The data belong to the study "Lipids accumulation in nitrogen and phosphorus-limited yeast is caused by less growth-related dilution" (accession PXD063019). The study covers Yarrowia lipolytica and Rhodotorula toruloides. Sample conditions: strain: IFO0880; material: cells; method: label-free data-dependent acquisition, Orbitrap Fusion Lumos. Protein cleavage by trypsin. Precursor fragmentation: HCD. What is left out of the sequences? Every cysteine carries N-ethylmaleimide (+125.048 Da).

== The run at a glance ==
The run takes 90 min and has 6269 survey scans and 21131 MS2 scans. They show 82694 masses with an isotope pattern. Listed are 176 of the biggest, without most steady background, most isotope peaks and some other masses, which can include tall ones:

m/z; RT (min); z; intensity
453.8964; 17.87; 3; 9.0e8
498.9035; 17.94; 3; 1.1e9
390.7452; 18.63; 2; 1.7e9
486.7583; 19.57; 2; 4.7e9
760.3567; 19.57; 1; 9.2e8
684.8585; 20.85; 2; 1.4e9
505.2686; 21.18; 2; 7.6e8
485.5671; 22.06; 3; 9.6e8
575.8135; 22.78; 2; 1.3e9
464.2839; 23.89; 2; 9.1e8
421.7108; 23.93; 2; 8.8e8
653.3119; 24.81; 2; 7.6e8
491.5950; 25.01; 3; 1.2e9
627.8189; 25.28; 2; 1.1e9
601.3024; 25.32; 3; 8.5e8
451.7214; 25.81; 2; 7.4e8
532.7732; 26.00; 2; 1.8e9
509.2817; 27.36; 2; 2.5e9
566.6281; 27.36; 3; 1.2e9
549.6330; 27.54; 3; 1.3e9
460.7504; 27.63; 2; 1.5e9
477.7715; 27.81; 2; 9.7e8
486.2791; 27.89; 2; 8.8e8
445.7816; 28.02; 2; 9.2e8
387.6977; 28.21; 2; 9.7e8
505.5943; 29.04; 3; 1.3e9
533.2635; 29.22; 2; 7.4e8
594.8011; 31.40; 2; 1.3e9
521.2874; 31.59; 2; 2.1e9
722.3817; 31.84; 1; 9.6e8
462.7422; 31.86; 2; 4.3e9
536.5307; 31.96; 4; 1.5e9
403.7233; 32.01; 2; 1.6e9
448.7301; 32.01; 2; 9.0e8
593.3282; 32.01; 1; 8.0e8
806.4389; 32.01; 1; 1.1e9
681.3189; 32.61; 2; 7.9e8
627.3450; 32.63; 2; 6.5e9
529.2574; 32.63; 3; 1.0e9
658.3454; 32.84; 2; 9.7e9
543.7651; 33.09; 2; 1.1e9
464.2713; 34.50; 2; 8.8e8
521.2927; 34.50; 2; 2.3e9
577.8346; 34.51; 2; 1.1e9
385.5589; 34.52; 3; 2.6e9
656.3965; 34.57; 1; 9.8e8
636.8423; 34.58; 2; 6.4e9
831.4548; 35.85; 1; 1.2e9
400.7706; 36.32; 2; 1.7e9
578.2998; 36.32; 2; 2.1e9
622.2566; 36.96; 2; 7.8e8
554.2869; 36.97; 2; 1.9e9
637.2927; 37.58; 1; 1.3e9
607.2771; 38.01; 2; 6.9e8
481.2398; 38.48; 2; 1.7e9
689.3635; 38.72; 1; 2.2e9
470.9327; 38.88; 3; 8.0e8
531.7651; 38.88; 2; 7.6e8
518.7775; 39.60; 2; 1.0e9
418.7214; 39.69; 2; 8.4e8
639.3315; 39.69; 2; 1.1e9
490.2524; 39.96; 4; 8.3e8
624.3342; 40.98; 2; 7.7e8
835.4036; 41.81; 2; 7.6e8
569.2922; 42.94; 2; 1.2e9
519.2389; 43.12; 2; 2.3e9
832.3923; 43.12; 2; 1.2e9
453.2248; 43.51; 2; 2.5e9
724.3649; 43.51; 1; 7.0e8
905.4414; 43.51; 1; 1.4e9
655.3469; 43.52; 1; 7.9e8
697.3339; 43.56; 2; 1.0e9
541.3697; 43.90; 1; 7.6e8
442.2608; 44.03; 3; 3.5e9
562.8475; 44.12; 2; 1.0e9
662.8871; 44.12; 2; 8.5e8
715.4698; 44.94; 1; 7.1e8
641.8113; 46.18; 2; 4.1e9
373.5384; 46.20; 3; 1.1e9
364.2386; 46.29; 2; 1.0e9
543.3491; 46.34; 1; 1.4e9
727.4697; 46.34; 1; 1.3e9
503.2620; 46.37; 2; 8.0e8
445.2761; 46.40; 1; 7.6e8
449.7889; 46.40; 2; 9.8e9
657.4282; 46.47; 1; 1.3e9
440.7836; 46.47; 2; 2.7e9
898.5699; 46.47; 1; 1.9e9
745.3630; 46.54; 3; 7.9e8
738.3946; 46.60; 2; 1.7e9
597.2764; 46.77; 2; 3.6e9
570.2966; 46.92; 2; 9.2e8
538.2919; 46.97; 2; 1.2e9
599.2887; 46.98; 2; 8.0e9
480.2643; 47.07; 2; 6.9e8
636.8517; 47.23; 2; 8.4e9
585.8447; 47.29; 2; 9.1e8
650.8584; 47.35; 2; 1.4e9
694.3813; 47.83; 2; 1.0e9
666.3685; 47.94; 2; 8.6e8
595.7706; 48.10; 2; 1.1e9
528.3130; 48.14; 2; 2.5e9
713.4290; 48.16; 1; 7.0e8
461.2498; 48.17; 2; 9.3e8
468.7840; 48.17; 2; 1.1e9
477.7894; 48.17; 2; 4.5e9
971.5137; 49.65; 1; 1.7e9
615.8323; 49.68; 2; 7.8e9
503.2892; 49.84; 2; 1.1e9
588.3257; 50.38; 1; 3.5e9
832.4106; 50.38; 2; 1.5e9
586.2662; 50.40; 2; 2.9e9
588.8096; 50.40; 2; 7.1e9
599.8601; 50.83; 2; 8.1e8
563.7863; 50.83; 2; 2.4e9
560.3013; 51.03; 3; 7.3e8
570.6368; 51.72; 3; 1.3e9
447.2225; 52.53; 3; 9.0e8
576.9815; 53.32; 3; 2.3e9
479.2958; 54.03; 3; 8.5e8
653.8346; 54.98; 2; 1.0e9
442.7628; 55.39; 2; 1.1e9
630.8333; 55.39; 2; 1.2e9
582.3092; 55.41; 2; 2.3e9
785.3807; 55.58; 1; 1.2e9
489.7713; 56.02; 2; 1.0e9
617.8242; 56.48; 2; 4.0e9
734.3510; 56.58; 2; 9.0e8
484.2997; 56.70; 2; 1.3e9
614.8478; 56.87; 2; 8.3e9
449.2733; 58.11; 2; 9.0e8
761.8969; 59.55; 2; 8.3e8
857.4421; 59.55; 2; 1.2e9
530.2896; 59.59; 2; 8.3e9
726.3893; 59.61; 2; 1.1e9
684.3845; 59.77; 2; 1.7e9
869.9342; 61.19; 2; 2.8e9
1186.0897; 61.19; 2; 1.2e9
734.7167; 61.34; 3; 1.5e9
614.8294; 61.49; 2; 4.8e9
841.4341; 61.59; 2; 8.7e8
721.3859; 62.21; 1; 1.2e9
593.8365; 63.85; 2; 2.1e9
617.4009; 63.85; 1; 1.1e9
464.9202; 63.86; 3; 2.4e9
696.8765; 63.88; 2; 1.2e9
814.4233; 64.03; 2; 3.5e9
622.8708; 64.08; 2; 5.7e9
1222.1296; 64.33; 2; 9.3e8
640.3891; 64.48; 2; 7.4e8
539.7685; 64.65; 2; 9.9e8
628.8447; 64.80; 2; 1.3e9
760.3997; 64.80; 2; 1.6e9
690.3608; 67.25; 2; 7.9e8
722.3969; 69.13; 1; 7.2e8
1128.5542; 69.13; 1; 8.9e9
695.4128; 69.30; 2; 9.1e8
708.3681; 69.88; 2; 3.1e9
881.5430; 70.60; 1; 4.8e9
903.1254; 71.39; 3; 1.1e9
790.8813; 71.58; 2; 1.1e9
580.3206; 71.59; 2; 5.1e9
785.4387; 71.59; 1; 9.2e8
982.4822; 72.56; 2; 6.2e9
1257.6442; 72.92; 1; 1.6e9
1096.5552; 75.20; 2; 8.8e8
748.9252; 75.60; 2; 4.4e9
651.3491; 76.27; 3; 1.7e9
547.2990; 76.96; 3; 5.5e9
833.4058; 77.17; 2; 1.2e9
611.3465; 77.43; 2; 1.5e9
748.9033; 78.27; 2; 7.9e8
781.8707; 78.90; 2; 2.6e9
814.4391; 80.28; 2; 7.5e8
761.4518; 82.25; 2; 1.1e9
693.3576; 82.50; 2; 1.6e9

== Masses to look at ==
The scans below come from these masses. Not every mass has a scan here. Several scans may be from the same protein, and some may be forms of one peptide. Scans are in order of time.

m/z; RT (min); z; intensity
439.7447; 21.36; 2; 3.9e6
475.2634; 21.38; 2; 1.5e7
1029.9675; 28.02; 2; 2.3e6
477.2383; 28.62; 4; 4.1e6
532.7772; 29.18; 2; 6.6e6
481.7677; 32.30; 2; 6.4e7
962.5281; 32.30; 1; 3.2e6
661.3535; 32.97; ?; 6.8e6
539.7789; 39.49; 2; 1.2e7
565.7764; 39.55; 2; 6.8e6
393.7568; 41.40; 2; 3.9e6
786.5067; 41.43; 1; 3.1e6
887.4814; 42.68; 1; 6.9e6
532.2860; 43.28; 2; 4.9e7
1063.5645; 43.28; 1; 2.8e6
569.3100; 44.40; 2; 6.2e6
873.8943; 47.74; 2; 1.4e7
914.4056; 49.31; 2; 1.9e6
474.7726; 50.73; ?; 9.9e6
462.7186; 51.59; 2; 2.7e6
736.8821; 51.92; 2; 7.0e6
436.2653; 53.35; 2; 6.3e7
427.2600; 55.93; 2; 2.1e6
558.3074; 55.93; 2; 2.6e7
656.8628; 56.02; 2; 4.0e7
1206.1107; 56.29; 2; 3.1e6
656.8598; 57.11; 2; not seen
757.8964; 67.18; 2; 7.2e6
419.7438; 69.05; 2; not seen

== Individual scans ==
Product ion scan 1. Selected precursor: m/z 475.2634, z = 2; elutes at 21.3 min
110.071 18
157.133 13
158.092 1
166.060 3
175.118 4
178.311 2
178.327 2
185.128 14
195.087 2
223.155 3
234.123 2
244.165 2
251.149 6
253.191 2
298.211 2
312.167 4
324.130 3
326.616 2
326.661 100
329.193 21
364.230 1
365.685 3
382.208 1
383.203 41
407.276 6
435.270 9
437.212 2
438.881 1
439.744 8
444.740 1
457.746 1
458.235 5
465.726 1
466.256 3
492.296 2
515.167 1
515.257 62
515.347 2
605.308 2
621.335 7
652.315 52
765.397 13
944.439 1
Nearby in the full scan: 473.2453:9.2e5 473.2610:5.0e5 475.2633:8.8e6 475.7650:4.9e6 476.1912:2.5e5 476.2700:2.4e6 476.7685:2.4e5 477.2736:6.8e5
Fragment assignments: 175.12 y1; 329.19 y3; 458.24 y4; 515.26 y5; 652.32 y6; 326.66 y6^2; 765.40 y7; 383.20 y7^2; 439.74 y8^2; 185.13 b2; 298.21 b3; 435.27 b4; 492.30 b5; 621.34 b6; 158.09 y1-NH3; 312.17 y3-NH3; 157.13 a2; 407.28 a4; 466.26 precursor-H2O^2; 195.09 int HG; 223.16 int IH-CO; 251.15 int IH; 324.13 int HGE; 437.21 int IHGE; 110.07 imm H
Best match: ALIHGEPGR
Probability correct: 99%
Source protein: NAD-dependent epimerase/dehydratase domain-containing protein (AAT19DRAFT_12315, A0A2T0AFX1)

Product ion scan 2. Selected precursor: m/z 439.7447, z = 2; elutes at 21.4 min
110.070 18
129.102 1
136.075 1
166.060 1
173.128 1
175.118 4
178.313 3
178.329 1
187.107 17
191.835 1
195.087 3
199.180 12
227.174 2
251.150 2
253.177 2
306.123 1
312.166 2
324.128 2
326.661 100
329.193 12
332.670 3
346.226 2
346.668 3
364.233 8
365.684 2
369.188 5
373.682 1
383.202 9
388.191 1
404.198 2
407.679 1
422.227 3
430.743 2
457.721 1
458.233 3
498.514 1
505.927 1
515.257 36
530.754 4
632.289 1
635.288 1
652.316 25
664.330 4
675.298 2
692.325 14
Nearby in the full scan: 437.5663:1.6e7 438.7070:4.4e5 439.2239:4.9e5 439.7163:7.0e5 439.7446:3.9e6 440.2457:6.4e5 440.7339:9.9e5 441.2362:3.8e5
Compared with scan 1, the neutral mass is about 71.04 Da lighter. The two peak together, so the shorter may have broken off the longer in the ion source. Recurring here: scan 1's y1, y3, y4, y5, y6, y6^2 and y7^2. Moved by the same mass: scan 1's b3 to 227.17 (b2 here), b4 to 364.23 (b3 here).
Fragment assignments: 175.12 y1; 329.19 y3; 458.23 y4; 515.26 y5; 652.32 y6; 326.66 y6^2; 383.20 y7^2; 227.17 b2; 364.23 b3; 312.17 y3-NH3; 635.29 y6-NH3; 346.23 b3-H2O; 199.18 a2; 430.74 precursor-H2O^2; 195.09 int HG; 251.15 int IH; 324.13 int HGE; 110.07 imm H
Best match: LIHGEPGR
Probability correct: 99%
Source protein: NAD-dependent epimerase/dehydratase domain-containing protein (AAT19DRAFT_12315, A0A2T0AFX1)

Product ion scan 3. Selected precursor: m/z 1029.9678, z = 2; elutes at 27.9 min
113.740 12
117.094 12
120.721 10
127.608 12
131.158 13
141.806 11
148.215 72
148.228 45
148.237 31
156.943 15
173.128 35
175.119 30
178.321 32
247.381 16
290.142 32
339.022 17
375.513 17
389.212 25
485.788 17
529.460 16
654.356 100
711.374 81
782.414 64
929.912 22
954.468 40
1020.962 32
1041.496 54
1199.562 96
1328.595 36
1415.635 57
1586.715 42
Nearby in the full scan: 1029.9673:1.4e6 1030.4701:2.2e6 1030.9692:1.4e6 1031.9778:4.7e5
Fragment assignments: 175.12 y1; 290.14 y2; 389.21 y3; 654.36 y6; 711.37 y7; 782.41 y8; 954.47 y10; 1041.50 y11; 1199.56 y13; 1328.60 y14; 1415.64 y15; 1586.72 y17; 929.91 y20^2; 173.13 a2; 1020.96 precursor-H2O^2
Best match: TVSANGNSEGTSGDAGPPAVDR
Probability correct: 99%
Source protein: Fe2OG dioxygenase domain-containing protein (AAT19DRAFT_10482, A0A2S9ZYV7)

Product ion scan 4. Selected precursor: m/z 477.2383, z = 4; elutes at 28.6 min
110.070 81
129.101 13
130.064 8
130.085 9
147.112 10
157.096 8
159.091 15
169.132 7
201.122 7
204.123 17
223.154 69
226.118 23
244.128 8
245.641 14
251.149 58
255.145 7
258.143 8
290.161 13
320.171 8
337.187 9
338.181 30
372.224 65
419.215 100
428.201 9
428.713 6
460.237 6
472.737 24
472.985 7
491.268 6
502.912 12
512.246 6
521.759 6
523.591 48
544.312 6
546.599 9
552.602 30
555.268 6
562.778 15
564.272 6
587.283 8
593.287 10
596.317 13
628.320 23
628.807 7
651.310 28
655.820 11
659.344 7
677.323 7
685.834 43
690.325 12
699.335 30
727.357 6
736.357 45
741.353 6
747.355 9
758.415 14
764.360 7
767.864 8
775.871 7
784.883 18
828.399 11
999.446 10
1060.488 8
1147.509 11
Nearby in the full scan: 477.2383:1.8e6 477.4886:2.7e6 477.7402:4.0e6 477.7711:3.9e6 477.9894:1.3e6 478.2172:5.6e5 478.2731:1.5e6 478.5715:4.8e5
Fragment assignments: 147.11 y1; 372.22 y3; 255.15 y4^2; 596.32 y5; 521.76 y8^2; 628.32 y10^2; 419.22 y10^3; 685.83 y11^2; 736.36 y12^2; 784.88 y13^2; 523.59 y13^3; 828.40 y14^2; 552.60 y14^3; 251.15 b2; 338.18 b3; 651.31 b6; 562.78 b10^2; 655.82 b11^2; 699.34 b12^2; 767.86 b13^2; 512.25 b13^3; 587.28 b15^3; 129.10 y1-H2O; 130.09 y1-NH3; 258.14 y2-NH3; 677.32 y11-NH3^2; 727.36 y12-H2O^2; 775.87 y13-H2O^2; 320.17 b3-H2O; 690.33 b7-H2O; 223.15 a2; 472.74 precursor-H2O^4; 472.99 precursor-NH3^4; 201.12 int IS; 226.12 int PQ; 110.07 imm H; 159.09 imm W
Best match: HISPTDGRPYWSHPQK
Probability correct: 99%
Source protein: Formin binding protein (Rt10032_c03g1551, A0A511KDQ1)

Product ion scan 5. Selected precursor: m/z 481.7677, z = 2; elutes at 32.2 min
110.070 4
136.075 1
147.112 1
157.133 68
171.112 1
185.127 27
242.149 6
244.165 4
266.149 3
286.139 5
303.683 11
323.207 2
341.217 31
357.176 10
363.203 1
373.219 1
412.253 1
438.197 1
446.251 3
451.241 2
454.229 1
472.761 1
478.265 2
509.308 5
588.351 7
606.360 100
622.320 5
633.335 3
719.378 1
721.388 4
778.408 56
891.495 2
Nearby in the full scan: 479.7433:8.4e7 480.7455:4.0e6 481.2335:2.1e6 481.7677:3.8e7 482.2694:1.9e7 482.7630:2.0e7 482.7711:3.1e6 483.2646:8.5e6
Fragment assignments: 147.11 y1; 244.17 y2; 341.22 y3; 412.25 y4; 509.31 y5; 606.36 y6; 303.68 y6^2; 721.39 y7; 778.41 y8; 891.50 y9; 446.25 y9^2; 185.13 b2; 242.15 b3; 357.18 b4; 454.23 b5; 622.32 b7; 719.38 b8; 323.21 y3-H2O; 157.13 a2; 472.76 precursor-H2O^2; 171.11 int LG; 266.15 int PPA; 286.14 int LGD; 363.20 int PPAP
Best match: ALGDPPAPPK
Probability correct: 99%
Source protein: 26S proteasome non-ATPase regulatory subunit 3 (AAT19DRAFT_11805, A0A2S9ZVL0)

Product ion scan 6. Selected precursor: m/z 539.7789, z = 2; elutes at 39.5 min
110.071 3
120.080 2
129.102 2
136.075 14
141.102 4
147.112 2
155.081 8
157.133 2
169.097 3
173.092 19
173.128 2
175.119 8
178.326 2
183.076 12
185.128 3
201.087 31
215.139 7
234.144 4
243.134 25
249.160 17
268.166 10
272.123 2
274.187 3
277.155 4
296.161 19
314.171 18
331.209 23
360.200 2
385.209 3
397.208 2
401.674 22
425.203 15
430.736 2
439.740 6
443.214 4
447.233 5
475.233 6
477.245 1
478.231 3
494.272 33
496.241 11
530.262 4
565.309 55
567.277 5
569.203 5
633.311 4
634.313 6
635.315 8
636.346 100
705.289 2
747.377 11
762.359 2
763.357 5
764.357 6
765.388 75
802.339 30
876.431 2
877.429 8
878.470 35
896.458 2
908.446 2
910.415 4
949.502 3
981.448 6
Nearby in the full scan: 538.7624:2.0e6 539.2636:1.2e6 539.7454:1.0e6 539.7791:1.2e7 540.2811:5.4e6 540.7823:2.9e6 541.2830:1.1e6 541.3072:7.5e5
Fragment assignments: 175.12 y1; 274.19 y2; 331.21 y3; 494.27 y4; 565.31 y5; 636.35 y6; 765.39 y7; 878.47 y8; 439.74 y8^2; 949.50 y9; 201.09 b2; 314.17 b3; 443.21 b4; 477.25 y4-NH3; 747.38 y7-H2O; 430.74 y8-H2O^2; 183.08 b2-H2O; 296.16 b3-H2O; 425.20 b4-H2O; 496.24 b5-H2O; 567.28 b6-H2O; 173.09 a2; 157.13 int AL-CO; 185.13 int AL; 215.14 int LE-CO; 243.13 int LE; 272.12 int EAA; 385.21 int ALEA; 136.08 imm Y
Best match: EALEAAYGVR
Probability correct: 99%
Source protein: chitin synthase (AAT19DRAFT_8908, A0A2T0AIQ8)

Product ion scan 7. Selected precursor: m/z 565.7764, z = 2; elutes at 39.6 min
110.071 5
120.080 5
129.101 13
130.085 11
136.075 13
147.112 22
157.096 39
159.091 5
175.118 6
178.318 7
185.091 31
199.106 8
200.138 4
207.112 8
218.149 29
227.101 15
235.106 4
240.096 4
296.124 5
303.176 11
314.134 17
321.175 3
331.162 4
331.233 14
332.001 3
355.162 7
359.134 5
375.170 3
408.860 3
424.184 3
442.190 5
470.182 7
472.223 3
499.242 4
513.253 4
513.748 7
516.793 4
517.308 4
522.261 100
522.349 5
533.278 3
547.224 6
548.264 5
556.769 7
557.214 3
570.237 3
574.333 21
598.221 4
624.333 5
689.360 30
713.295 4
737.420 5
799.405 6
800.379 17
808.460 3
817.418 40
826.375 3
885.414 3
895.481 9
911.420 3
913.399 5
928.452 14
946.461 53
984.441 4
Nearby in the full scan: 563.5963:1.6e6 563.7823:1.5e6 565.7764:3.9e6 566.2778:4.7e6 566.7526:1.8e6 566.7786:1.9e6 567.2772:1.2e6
Fragment assignments: 147.11 y1; 218.15 y2; 331.23 y3; 517.31 y4; 574.33 y5; 689.36 y6; 817.42 y7; 946.46 y8; 522.26 y9^2; 185.09 b2; 314.13 b3; 442.19 b4; 557.21 b5; 913.40 b8; 984.44 b9; 129.10 y1-H2O; 130.09 y1-NH3; 200.14 y2-H2O; 799.41 y7-H2O; 928.45 y8-H2O; 513.25 y9-H2O^2; 513.75 y9-NH3^2; 296.12 b3-H2O; 424.18 b4-H2O; 157.10 a2; 556.77 precursor-H2O^2; 199.11 int PE-CO; 227.10 int PE; 355.16 int PEQ; 359.13 int DGW; 159.09 imm W
Best match: SPEQDGWLAK
Probability correct: 99%
Source protein: Glycine cleavage system H protein (Rt10032_c08g3513, A0A511KI00)

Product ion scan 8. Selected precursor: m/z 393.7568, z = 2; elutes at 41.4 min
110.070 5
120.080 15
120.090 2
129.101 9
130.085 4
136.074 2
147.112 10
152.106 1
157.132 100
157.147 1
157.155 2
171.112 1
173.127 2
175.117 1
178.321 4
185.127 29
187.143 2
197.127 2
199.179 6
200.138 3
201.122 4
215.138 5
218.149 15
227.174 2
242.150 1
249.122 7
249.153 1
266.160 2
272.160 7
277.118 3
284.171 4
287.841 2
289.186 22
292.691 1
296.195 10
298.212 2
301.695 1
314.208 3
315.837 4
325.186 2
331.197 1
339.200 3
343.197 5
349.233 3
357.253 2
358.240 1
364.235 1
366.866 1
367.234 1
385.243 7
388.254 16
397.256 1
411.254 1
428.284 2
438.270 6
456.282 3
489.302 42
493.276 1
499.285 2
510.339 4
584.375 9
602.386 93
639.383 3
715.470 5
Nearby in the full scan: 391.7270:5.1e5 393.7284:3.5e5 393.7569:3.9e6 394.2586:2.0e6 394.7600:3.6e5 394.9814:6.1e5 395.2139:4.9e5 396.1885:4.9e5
Fragment assignments: 147.11 y1; 218.15 y2; 289.19 y3; 388.25 y4; 489.30 y5; 602.39 y6; 301.70 y6^2; 715.47 y7; 358.24 y7^2; 185.13 b2; 298.21 b3; 129.10 y1-H2O; 130.09 y1-NH3; 200.14 y2-H2O; 201.12 y2-NH3; 272.16 y3-NH3; 584.38 y6-H2O; 292.69 y6-H2O^2; 349.23 y7-H2O^2; 157.13 a2; 385.24 precursor-NH3^2; 171.11 int VA; 187.14 int LT-CO; 197.13 int LT-H2O; 199.18 int LL-CO; 215.14 int LT; 227.17 int LL; 242.15 int VAA; 296.20 int LTV-H2O; 314.21 int LTV; 343.20 int TVAA
Best match: ALLTVAAK
Probability correct: 98%
Source protein: Dcp2, box A domain-domain containing protein (FGENESH: predicted gene_15.185, A0A0K3CPX9)

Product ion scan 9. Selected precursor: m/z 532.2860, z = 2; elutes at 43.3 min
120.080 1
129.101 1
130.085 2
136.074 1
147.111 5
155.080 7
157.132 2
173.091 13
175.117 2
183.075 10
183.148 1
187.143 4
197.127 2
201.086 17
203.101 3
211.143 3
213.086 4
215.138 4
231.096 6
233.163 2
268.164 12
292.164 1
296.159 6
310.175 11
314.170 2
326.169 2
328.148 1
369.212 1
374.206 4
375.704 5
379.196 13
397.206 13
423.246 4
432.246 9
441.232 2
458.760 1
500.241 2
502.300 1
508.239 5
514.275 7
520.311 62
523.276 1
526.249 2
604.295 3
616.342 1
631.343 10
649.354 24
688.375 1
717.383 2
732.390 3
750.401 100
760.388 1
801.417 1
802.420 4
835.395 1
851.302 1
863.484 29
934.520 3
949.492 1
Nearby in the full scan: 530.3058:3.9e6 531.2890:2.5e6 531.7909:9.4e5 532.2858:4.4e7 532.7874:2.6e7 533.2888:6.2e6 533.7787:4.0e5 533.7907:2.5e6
Fragment assignments: 147.11 y1; 310.18 y2; 520.31 y4; 649.35 y5; 750.40 y6; 375.70 y6^2; 863.48 y7; 432.25 y7^2; 934.52 y8; 201.09 b2; 314.17 b3; 129.10 y1-H2O; 130.09 y1-NH3; 292.16 y2-H2O; 502.30 y4-H2O; 631.34 y5-H2O; 732.39 y6-H2O; 458.76 y8-H2O^2; 183.08 b2-H2O; 296.16 b3-H2O; 397.21 b4-H2O; 526.25 b5-H2O; 173.09 a2; 523.28 precursor-H2O^2; 183.15 int PL-CO; 187.14 int IT-CO; 197.13 int IT-H2O; 203.10 int TE-CO; 211.14 int PL; 213.09 int TE-H2O; 215.14 int IT; 231.10 int TE; 328.15 int TEP; 374.21 int PLY; 441.23 int ITEP; 136.07 imm Y
Best match: EAITEPLYK
Probability correct: 99%
Source protein: Formin binding protein (Rt10032_c03g1551, A0A511KDQ1)

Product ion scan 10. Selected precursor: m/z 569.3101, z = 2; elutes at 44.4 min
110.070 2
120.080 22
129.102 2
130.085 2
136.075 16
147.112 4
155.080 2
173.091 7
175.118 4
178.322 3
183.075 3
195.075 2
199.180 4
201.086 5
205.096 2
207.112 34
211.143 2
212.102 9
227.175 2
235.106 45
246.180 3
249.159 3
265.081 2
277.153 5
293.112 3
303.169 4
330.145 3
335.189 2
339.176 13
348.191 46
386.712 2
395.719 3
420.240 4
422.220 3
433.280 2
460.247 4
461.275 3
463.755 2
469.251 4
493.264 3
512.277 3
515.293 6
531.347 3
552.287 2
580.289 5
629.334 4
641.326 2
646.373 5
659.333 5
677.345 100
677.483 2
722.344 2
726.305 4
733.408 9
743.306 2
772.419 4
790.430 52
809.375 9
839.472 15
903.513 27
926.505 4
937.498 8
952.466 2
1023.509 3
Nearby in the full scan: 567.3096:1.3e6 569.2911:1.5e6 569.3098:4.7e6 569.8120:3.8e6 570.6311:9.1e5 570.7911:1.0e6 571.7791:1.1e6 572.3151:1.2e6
Fragment assignments: none made
Best match: none found

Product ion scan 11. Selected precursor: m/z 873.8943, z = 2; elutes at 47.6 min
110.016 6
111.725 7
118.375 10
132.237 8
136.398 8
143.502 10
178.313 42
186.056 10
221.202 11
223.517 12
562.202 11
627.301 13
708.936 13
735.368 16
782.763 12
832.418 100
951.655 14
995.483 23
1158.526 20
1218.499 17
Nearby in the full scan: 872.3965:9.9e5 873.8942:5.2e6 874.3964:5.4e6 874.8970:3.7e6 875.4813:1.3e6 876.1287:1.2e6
Fragment assignments: none made
Best match: unknown

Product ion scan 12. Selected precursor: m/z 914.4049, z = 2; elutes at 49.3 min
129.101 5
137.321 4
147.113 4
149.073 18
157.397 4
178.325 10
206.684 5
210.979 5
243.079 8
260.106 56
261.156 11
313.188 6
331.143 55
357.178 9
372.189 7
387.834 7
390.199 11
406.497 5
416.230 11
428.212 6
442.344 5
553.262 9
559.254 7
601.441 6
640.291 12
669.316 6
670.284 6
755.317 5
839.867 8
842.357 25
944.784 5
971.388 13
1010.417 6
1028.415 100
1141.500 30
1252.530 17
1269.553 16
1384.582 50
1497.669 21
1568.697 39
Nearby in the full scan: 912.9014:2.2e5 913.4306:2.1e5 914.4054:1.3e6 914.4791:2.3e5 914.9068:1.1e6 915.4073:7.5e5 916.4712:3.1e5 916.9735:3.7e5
Fragment assignments: 147.11 y1; 261.16 y2; 390.20 y3; 553.26 y4; 640.29 y5; 755.32 y6; 842.36 y7; 971.39 y8; 1028.42 y9; 1141.50 y10; 1269.55 y11; 1384.58 y12; 1497.67 y13; 1568.70 y14; 260.11 b2; 331.14 b3; 559.25 b5; 129.10 y1-H2O; 372.19 y3-H2O; 1252.53 y11-NH3; 243.08 b2-NH3; 670.28 b6-NH3; 313.19 int QAL; 357.18 int LDQ; 428.21 int QALD
Best match: MQALDQLGESDSYENK
Probability correct: 99%
Source protein: Cytochrome c oxidase assembly protein COX16, mitochondrial (Rt10032_c17g5925, A0A511KNE8)

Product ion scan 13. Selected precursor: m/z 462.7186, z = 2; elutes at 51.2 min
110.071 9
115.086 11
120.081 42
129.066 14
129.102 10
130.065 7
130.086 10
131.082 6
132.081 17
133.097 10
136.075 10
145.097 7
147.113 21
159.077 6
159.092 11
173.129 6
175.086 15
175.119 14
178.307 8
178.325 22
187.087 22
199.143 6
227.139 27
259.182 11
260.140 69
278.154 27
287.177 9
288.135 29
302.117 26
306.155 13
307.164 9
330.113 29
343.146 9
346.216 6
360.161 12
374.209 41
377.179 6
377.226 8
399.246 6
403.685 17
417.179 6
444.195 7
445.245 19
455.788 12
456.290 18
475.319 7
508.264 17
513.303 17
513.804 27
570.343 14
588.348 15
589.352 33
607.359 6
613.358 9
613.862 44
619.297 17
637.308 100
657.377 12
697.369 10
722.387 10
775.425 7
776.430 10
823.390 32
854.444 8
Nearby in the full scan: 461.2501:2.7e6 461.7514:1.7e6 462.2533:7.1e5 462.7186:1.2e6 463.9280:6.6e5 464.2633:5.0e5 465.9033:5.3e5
Fragment assignments: 147.11 y1; 278.15 y2; 377.23 y3; 508.26 y4; 637.31 y5; 823.39 y6; 288.14 b2; 417.18 b3; 129.10 y1-H2O; 130.09 y1-NH3; 619.30 y5-H2O; 403.69 y6-NH3^2; 260.14 a2; 360.16 int EMV; 159.09 imm W
Best match: TWEMVMK
Probability correct: 99%
Source protein: Formin binding protein (Rt10032_c03g1551, A0A511KDQ1)

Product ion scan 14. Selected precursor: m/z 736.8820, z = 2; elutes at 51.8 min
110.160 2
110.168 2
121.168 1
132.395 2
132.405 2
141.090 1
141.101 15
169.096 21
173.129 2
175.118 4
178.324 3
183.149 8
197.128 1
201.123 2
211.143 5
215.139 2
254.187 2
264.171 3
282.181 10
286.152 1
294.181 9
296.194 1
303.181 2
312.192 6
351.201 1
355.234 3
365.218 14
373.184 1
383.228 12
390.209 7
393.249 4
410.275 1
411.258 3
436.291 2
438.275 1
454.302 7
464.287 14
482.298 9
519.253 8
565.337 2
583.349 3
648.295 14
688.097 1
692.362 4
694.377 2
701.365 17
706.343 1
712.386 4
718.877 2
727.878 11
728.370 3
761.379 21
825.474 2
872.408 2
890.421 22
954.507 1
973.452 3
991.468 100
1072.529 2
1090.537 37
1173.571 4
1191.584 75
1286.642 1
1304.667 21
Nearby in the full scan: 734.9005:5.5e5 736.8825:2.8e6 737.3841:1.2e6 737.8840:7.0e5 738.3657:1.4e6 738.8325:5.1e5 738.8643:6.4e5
Fragment assignments: 175.12 y1; 303.18 y2; 390.21 y3; 519.25 y4; 648.30 y5; 761.38 y6; 890.42 y7; 991.47 y8; 1090.54 y9; 1191.58 y10; 1304.67 y11; 701.37 y12^2; 169.10 b2; 282.18 b3; 383.23 b4; 482.30 b5; 583.35 b6; 712.39 b7; 825.47 b8; 954.51 b9; 286.15 y2-NH3; 373.18 y3-NH3; 872.41 y7-H2O; 973.45 y8-H2O; 1072.53 y9-H2O; 1173.57 y10-H2O; 692.36 y12-H2O^2; 264.17 b3-H2O; 365.22 b4-H2O; 464.29 b5-H2O; 565.34 b6-H2O; 694.38 b7-H2O; 141.10 a2; 254.19 a3; 355.23 a4; 454.30 a5; 727.88 precursor-H2O^2; 728.37 precursor-NH3^2; 173.13 int TV-CO; 183.15 int PI-CO; 197.13 int IT-H2O; 201.12 int TV; 211.14 int PI; 215.14 int IT; 294.18 int PIT-H2O; 312.19 int PIT; 411.26 int PITV
Best match: APITVTELEESQR
Probability correct: 99%
Source protein: Dcp2, box A domain-domain containing protein (FGENESH: predicted gene_15.185, A0A0K3CPX9)

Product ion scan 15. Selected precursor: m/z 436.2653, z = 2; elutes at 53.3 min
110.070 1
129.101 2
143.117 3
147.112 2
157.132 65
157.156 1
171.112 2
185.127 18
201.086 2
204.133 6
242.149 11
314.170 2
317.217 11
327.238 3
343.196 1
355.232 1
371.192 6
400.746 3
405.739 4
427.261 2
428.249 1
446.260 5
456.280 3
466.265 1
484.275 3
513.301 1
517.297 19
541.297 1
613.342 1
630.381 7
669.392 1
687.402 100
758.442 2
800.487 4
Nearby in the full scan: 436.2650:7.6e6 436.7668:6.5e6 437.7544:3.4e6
Fragment assignments: 147.11 y1; 204.13 y2; 317.22 y3; 446.26 y4; 517.30 y5; 630.38 y6; 687.40 y7; 800.49 y8; 400.75 y8^2; 185.13 b2; 242.15 b3; 355.23 b4; 129.10 y1-H2O; 428.25 y4-H2O; 669.39 y7-H2O; 157.13 a2; 327.24 a4; 427.26 precursor-H2O^2; 143.12 int LG-CO; 171.11 int LG; 201.09 int AE; 314.17 int LAE; 371.19 int GLAE
Best match: ALGLAELGK
Probability correct: 99%
Source protein: chitin synthase (AAT19DRAFT_8908, A0A2T0AIQ8)

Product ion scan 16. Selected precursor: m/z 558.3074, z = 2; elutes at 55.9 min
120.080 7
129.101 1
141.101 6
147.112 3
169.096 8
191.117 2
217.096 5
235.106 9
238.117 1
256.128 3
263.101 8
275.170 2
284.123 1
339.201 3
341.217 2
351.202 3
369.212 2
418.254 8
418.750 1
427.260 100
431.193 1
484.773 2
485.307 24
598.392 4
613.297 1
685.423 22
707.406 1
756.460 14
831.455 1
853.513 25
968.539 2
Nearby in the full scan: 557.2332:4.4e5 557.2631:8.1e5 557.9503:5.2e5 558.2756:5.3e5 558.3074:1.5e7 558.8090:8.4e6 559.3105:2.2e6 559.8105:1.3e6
Fragment assignments: 147.11 y1; 275.17 y2; 485.31 y4; 598.39 y5; 685.42 y6; 756.46 y7; 853.51 y8; 427.26 y8^2; 968.54 y9; 484.77 y9^2; 263.10 b2; 431.19 b4; 129.10 y1-H2O; 418.25 y8-H2O^2; 418.75 y8-NH3^2; 613.30 b6-H2O; 235.11 a2; 141.10 int PA-CO; 169.10 int PA; 238.12 int PAS-H2O; 256.13 int PAS; 284.12 int DPA; 339.20 int PLQ; 369.21 int PASI; 120.08 imm F
Best match: FDPASIPLQK
Probability correct: 99%
Source protein: chitin synthase (AAT19DRAFT_8908, A0A2T0AIQ8)

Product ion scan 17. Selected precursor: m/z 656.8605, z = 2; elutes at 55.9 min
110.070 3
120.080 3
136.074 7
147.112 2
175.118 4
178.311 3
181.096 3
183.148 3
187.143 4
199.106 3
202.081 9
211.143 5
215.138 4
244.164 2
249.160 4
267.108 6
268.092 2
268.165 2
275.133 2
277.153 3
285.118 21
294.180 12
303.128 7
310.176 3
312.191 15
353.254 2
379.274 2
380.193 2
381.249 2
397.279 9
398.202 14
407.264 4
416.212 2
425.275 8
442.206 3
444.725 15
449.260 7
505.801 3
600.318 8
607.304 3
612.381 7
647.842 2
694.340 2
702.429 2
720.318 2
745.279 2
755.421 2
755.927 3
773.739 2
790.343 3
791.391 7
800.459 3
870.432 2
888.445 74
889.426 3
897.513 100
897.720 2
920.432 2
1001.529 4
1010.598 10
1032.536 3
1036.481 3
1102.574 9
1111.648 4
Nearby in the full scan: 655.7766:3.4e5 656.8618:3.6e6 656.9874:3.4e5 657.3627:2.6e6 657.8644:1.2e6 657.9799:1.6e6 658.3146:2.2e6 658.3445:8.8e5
Fragment assignments: 147.11 y1; 310.18 y2; 607.30 y5; 694.34 y6; 791.39 y7; 888.45 y8; 444.73 y8^2; 1001.53 y9; 1102.57 y10; 600.32 y11^2; 211.14 b2; 312.19 b3; 425.28 b4; 870.43 y8-H2O; 294.18 b3-H2O; 407.26 b4-H2O; 183.15 a2; 397.28 a4; 136.07 imm Y
Best match: LPTLPPSPAEYK
Probability correct: 99%
Source protein: NAD-dependent epimerase/dehydratase domain-containing protein (AAT19DRAFT_12315, A0A2T0AFX1)

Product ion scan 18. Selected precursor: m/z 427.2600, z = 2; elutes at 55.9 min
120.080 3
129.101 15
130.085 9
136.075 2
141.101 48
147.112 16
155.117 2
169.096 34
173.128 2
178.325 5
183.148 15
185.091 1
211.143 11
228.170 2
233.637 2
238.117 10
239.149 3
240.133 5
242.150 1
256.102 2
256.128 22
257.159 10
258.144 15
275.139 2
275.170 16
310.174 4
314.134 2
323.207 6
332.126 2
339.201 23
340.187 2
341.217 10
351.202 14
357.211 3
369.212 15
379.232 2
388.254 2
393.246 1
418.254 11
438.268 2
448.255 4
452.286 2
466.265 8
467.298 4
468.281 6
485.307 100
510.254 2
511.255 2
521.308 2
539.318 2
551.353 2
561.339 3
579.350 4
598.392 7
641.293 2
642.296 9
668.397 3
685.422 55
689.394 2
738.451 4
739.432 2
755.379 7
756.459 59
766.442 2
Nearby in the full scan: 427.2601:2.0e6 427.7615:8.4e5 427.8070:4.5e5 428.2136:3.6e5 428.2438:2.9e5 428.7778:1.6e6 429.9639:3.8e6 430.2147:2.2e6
Compared with scan 16, this peptide measures about 262.09 Da lighter. The two peak together, so the shorter may have broken off the longer in the ion source. Recurring here: scan 16's y1, y2, y4, y5, y6 and y7. Shifted by that mass: that scan's b4 to 169.10 (b2 here).
Fragment assignments: 147.11 y1; 275.17 y2; 388.25 y3; 485.31 y4; 598.39 y5; 685.42 y6; 756.46 y7; 169.10 b2; 256.13 b3; 369.21 b4; 466.27 b5; 579.35 b6; 129.10 y1-H2O; 130.09 y1-NH3; 257.16 y2-H2O; 258.14 y2-NH3; 467.30 y4-H2O; 468.28 y4-NH3; 668.40 y6-NH3; 738.45 y7-H2O; 739.43 y7-NH3; 238.12 b3-H2O; 351.20 b4-H2O; 448.26 b5-H2O; 561.34 b6-H2O; 689.39 b7-H2O; 141.10 a2; 341.22 a4; 438.27 a5; 551.35 a6; 418.25 precursor-H2O^2; 183.15 int IP-CO; 211.14 int IP; 242.15 int LQ; 339.20 int PLQ; 452.29 int IPLQ
Best match: PASIPLQK
Probability correct: 99%
Source protein: chitin synthase (AAT19DRAFT_8908, A0A2T0AIQ8)

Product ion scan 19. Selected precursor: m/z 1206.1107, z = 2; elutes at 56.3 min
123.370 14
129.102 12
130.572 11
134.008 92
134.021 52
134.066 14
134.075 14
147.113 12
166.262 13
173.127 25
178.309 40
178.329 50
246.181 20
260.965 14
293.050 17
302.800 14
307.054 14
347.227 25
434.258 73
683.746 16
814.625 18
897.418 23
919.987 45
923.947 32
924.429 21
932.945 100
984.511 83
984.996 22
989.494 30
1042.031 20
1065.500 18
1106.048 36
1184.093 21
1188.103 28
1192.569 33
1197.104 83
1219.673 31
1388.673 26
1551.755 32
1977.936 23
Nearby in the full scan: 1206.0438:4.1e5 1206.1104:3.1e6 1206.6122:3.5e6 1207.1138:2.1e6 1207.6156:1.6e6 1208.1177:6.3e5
Fragment assignments: none made
Best match: unknown

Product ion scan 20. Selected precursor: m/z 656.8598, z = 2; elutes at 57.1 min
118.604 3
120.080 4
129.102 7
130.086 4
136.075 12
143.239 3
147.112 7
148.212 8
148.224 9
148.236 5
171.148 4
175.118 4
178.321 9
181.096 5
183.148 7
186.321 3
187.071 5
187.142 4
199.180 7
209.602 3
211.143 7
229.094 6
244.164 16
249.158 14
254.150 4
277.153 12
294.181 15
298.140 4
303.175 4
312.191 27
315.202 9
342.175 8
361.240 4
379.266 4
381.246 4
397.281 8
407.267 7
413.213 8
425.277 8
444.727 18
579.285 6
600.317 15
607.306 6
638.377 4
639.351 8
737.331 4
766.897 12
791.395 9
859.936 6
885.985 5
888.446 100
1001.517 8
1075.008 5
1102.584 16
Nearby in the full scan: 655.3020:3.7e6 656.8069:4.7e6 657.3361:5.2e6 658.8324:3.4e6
Same precursor as scan 17. The peaks in common include that scan's y1, y5, y7, y8, y8^2, y9, y10 and y11^2.
Fragment assignments: 147.11 y1; 607.31 y5; 791.40 y7; 888.45 y8; 444.73 y8^2; 1001.52 y9; 1102.58 y10; 600.32 y11^2; 211.14 b2; 312.19 b3; 425.28 b4; 129.10 y1-H2O; 130.09 y1-NH3; 294.18 b3-H2O; 407.27 b4-H2O; 183.15 a2; 397.28 a4; 298.14 int PAE; 136.08 imm Y
Best match: LPTLPPSPAEYK
Probability correct: 99%
Source protein: NAD-dependent epimerase/dehydratase domain-containing protein (AAT19DRAFT_12315, A0A2T0AFX1)

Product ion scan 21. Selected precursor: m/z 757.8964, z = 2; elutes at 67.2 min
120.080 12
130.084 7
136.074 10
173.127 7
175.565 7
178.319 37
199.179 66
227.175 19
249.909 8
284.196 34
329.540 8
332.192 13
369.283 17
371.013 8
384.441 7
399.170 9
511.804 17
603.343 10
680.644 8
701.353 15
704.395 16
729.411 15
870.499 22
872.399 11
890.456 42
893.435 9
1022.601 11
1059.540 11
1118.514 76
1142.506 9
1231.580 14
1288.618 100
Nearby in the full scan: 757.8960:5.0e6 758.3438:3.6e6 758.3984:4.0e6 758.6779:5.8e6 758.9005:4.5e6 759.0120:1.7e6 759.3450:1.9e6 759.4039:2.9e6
Fragment assignments: 332.19 y3; 603.34 y6; 704.40 y7; 890.46 y9; 1118.51 y10; 1288.62 y12; 701.35 y13^2; 227.18 b2; 284.20 b3; 130.08 y1-NH3; 199.18 a2; 399.17 int GLC
Best match: IIGLCGETSLANAK
Probability correct: 99%
Source protein: chitin synthase (AAT19DRAFT_8908, A0A2T0AIQ8)

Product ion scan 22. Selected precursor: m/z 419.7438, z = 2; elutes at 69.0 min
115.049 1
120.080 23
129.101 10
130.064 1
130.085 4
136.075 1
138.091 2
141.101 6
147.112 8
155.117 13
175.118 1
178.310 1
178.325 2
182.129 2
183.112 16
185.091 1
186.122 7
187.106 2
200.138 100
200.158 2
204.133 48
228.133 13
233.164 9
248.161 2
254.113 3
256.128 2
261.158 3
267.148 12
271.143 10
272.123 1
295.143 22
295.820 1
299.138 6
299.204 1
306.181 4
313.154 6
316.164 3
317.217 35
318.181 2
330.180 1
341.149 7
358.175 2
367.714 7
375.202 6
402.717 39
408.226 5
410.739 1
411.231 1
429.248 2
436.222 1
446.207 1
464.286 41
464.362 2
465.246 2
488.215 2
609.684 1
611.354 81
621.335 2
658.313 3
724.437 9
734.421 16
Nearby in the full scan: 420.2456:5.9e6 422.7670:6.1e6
Fragment assignments: 147.11 y1; 204.13 y2; 317.22 y3; 464.29 y4; 611.35 y5; 306.18 y5^2; 724.44 y6; 228.13 b2; 375.20 b3; 129.10 y1-H2O; 130.09 y1-NH3; 186.12 y2-H2O; 187.11 y2-NH3; 358.18 b3-NH3; 200.14 a2; 410.74 precursor-H2O^2; 411.23 precursor-NH3^2; 233.16 int LF-CO; 261.16 int LF; 267.15 int FF-CO; 295.14 int FF; 318.18 int FIG; 408.23 int LFF; 465.25 int FFIG; 120.08 imm F
Best match: NLFFIGK
Probability correct: 99%
Source protein: chitin synthase (AAT19DRAFT_8908, A0A2T0AIQ8)

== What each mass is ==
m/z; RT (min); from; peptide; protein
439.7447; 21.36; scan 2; LIHGEPGR; NAD-dependent epimerase/dehydratase domain-containing protein (A0A2T0AFX1)
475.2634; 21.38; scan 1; ALIHGEPGR; NAD-dependent epimerase/dehydratase domain-containing protein (A0A2T0AFX1)
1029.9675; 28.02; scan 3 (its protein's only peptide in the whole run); TVSANGNSEGTSGDAGPPAVDR; Fe2OG dioxygenase domain-containing protein (A0A2S9ZYV7) (rests on one peptide)
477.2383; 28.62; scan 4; HISPTDGRPYWSHPQK; Formin binding protein (A0A511KDQ1)
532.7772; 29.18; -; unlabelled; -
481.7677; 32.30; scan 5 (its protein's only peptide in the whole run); ALGDPPAPPK; 26S proteasome non-ATPase regulatory subunit 3 (A0A2S9ZVL0) (rests on one peptide)
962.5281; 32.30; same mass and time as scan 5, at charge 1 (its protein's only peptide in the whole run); ALGDPPAPPK; 26S proteasome non-ATPase regulatory subunit 3 (A0A2S9ZVL0) (rests on one peptide)
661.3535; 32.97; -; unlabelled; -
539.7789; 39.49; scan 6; EALEAAYGVR; chitin synthase (A0A2T0AIQ8)
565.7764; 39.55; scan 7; SPEQDGWLAK; Glycine cleavage system H protein (A0A511KI00)
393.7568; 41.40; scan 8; ALLTVAAK; Dcp2, box A domain-domain containing protein (A0A0K3CPX9)
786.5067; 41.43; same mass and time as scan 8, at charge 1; ALLTVAAK; Dcp2, box A domain-domain containing protein (A0A0K3CPX9)
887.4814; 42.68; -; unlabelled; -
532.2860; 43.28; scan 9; EAITEPLYK; Formin binding protein (A0A511KDQ1)
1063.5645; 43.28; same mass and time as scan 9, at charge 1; EAITEPLYK; Formin binding protein (A0A511KDQ1)
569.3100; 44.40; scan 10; unlabelled; -
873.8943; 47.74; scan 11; unlabelled; -
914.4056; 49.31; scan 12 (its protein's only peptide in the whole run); MQALDQLGESDSYENK; Cytochrome c oxidase assembly protein COX16, mitochondrial (A0A511KNE8) (rests on one peptide)
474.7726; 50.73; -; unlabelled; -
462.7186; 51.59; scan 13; TWEMVMK; Formin binding protein (A0A511KDQ1)
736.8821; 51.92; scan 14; APITVTELEESQR; Dcp2, box A domain-domain containing protein (A0A0K3CPX9)
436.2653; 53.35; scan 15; ALGLAELGK; chitin synthase (A0A2T0AIQ8)
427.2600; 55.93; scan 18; PASIPLQK; chitin synthase (A0A2T0AIQ8)
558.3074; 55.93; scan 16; FDPASIPLQK; chitin synthase (A0A2T0AIQ8)
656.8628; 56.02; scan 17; LPTLPPSPAEYK; NAD-dependent epimerase/dehydratase domain-containing protein (A0A2T0AFX1)
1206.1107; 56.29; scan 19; unlabelled; -
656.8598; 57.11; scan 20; LPTLPPSPAEYK; NAD-dependent epimerase/dehydratase domain-containing protein (A0A2T0AFX1)
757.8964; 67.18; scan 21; IIGLCGETSLANAK; chitin synthase (A0A2T0AIQ8)
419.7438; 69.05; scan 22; NLFFIGK; chitin synthase (A0A2T0AIQ8)

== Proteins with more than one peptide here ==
- Scans 1, 2, 17 and 20: 3 peptides of NAD-dependent epimerase/dehydratase domain-containing protein (AAT19DRAFT_12315, A0A2T0AFX1). These scans cover residues 218-226 and 289-300 of its 346 residues.
- Scans 4, 9 and 13: 3 peptides of Formin binding protein (Rt10032_c03g1551, A0A511KDQ1). These scans cover residues 37-52 and 212-227 of its 746 residues.
- Scans 6, 15, 16, 18, 21 and 22: 6 peptides of chitin synthase (AAT19DRAFT_8908, A0A2T0AIQ8). These scans cover residues 709-717, 1226-1232, 1474-1487, 1747-1756 and 1947-1956 of its 1976 residues.
- Scans 8 and 14: 2 peptides of Dcp2, box A domain-domain containing protein (FGENESH: predicted gene_15.185, A0A0K3CPX9). These scans cover residues 568-580 and 590-597 of its 855 residues.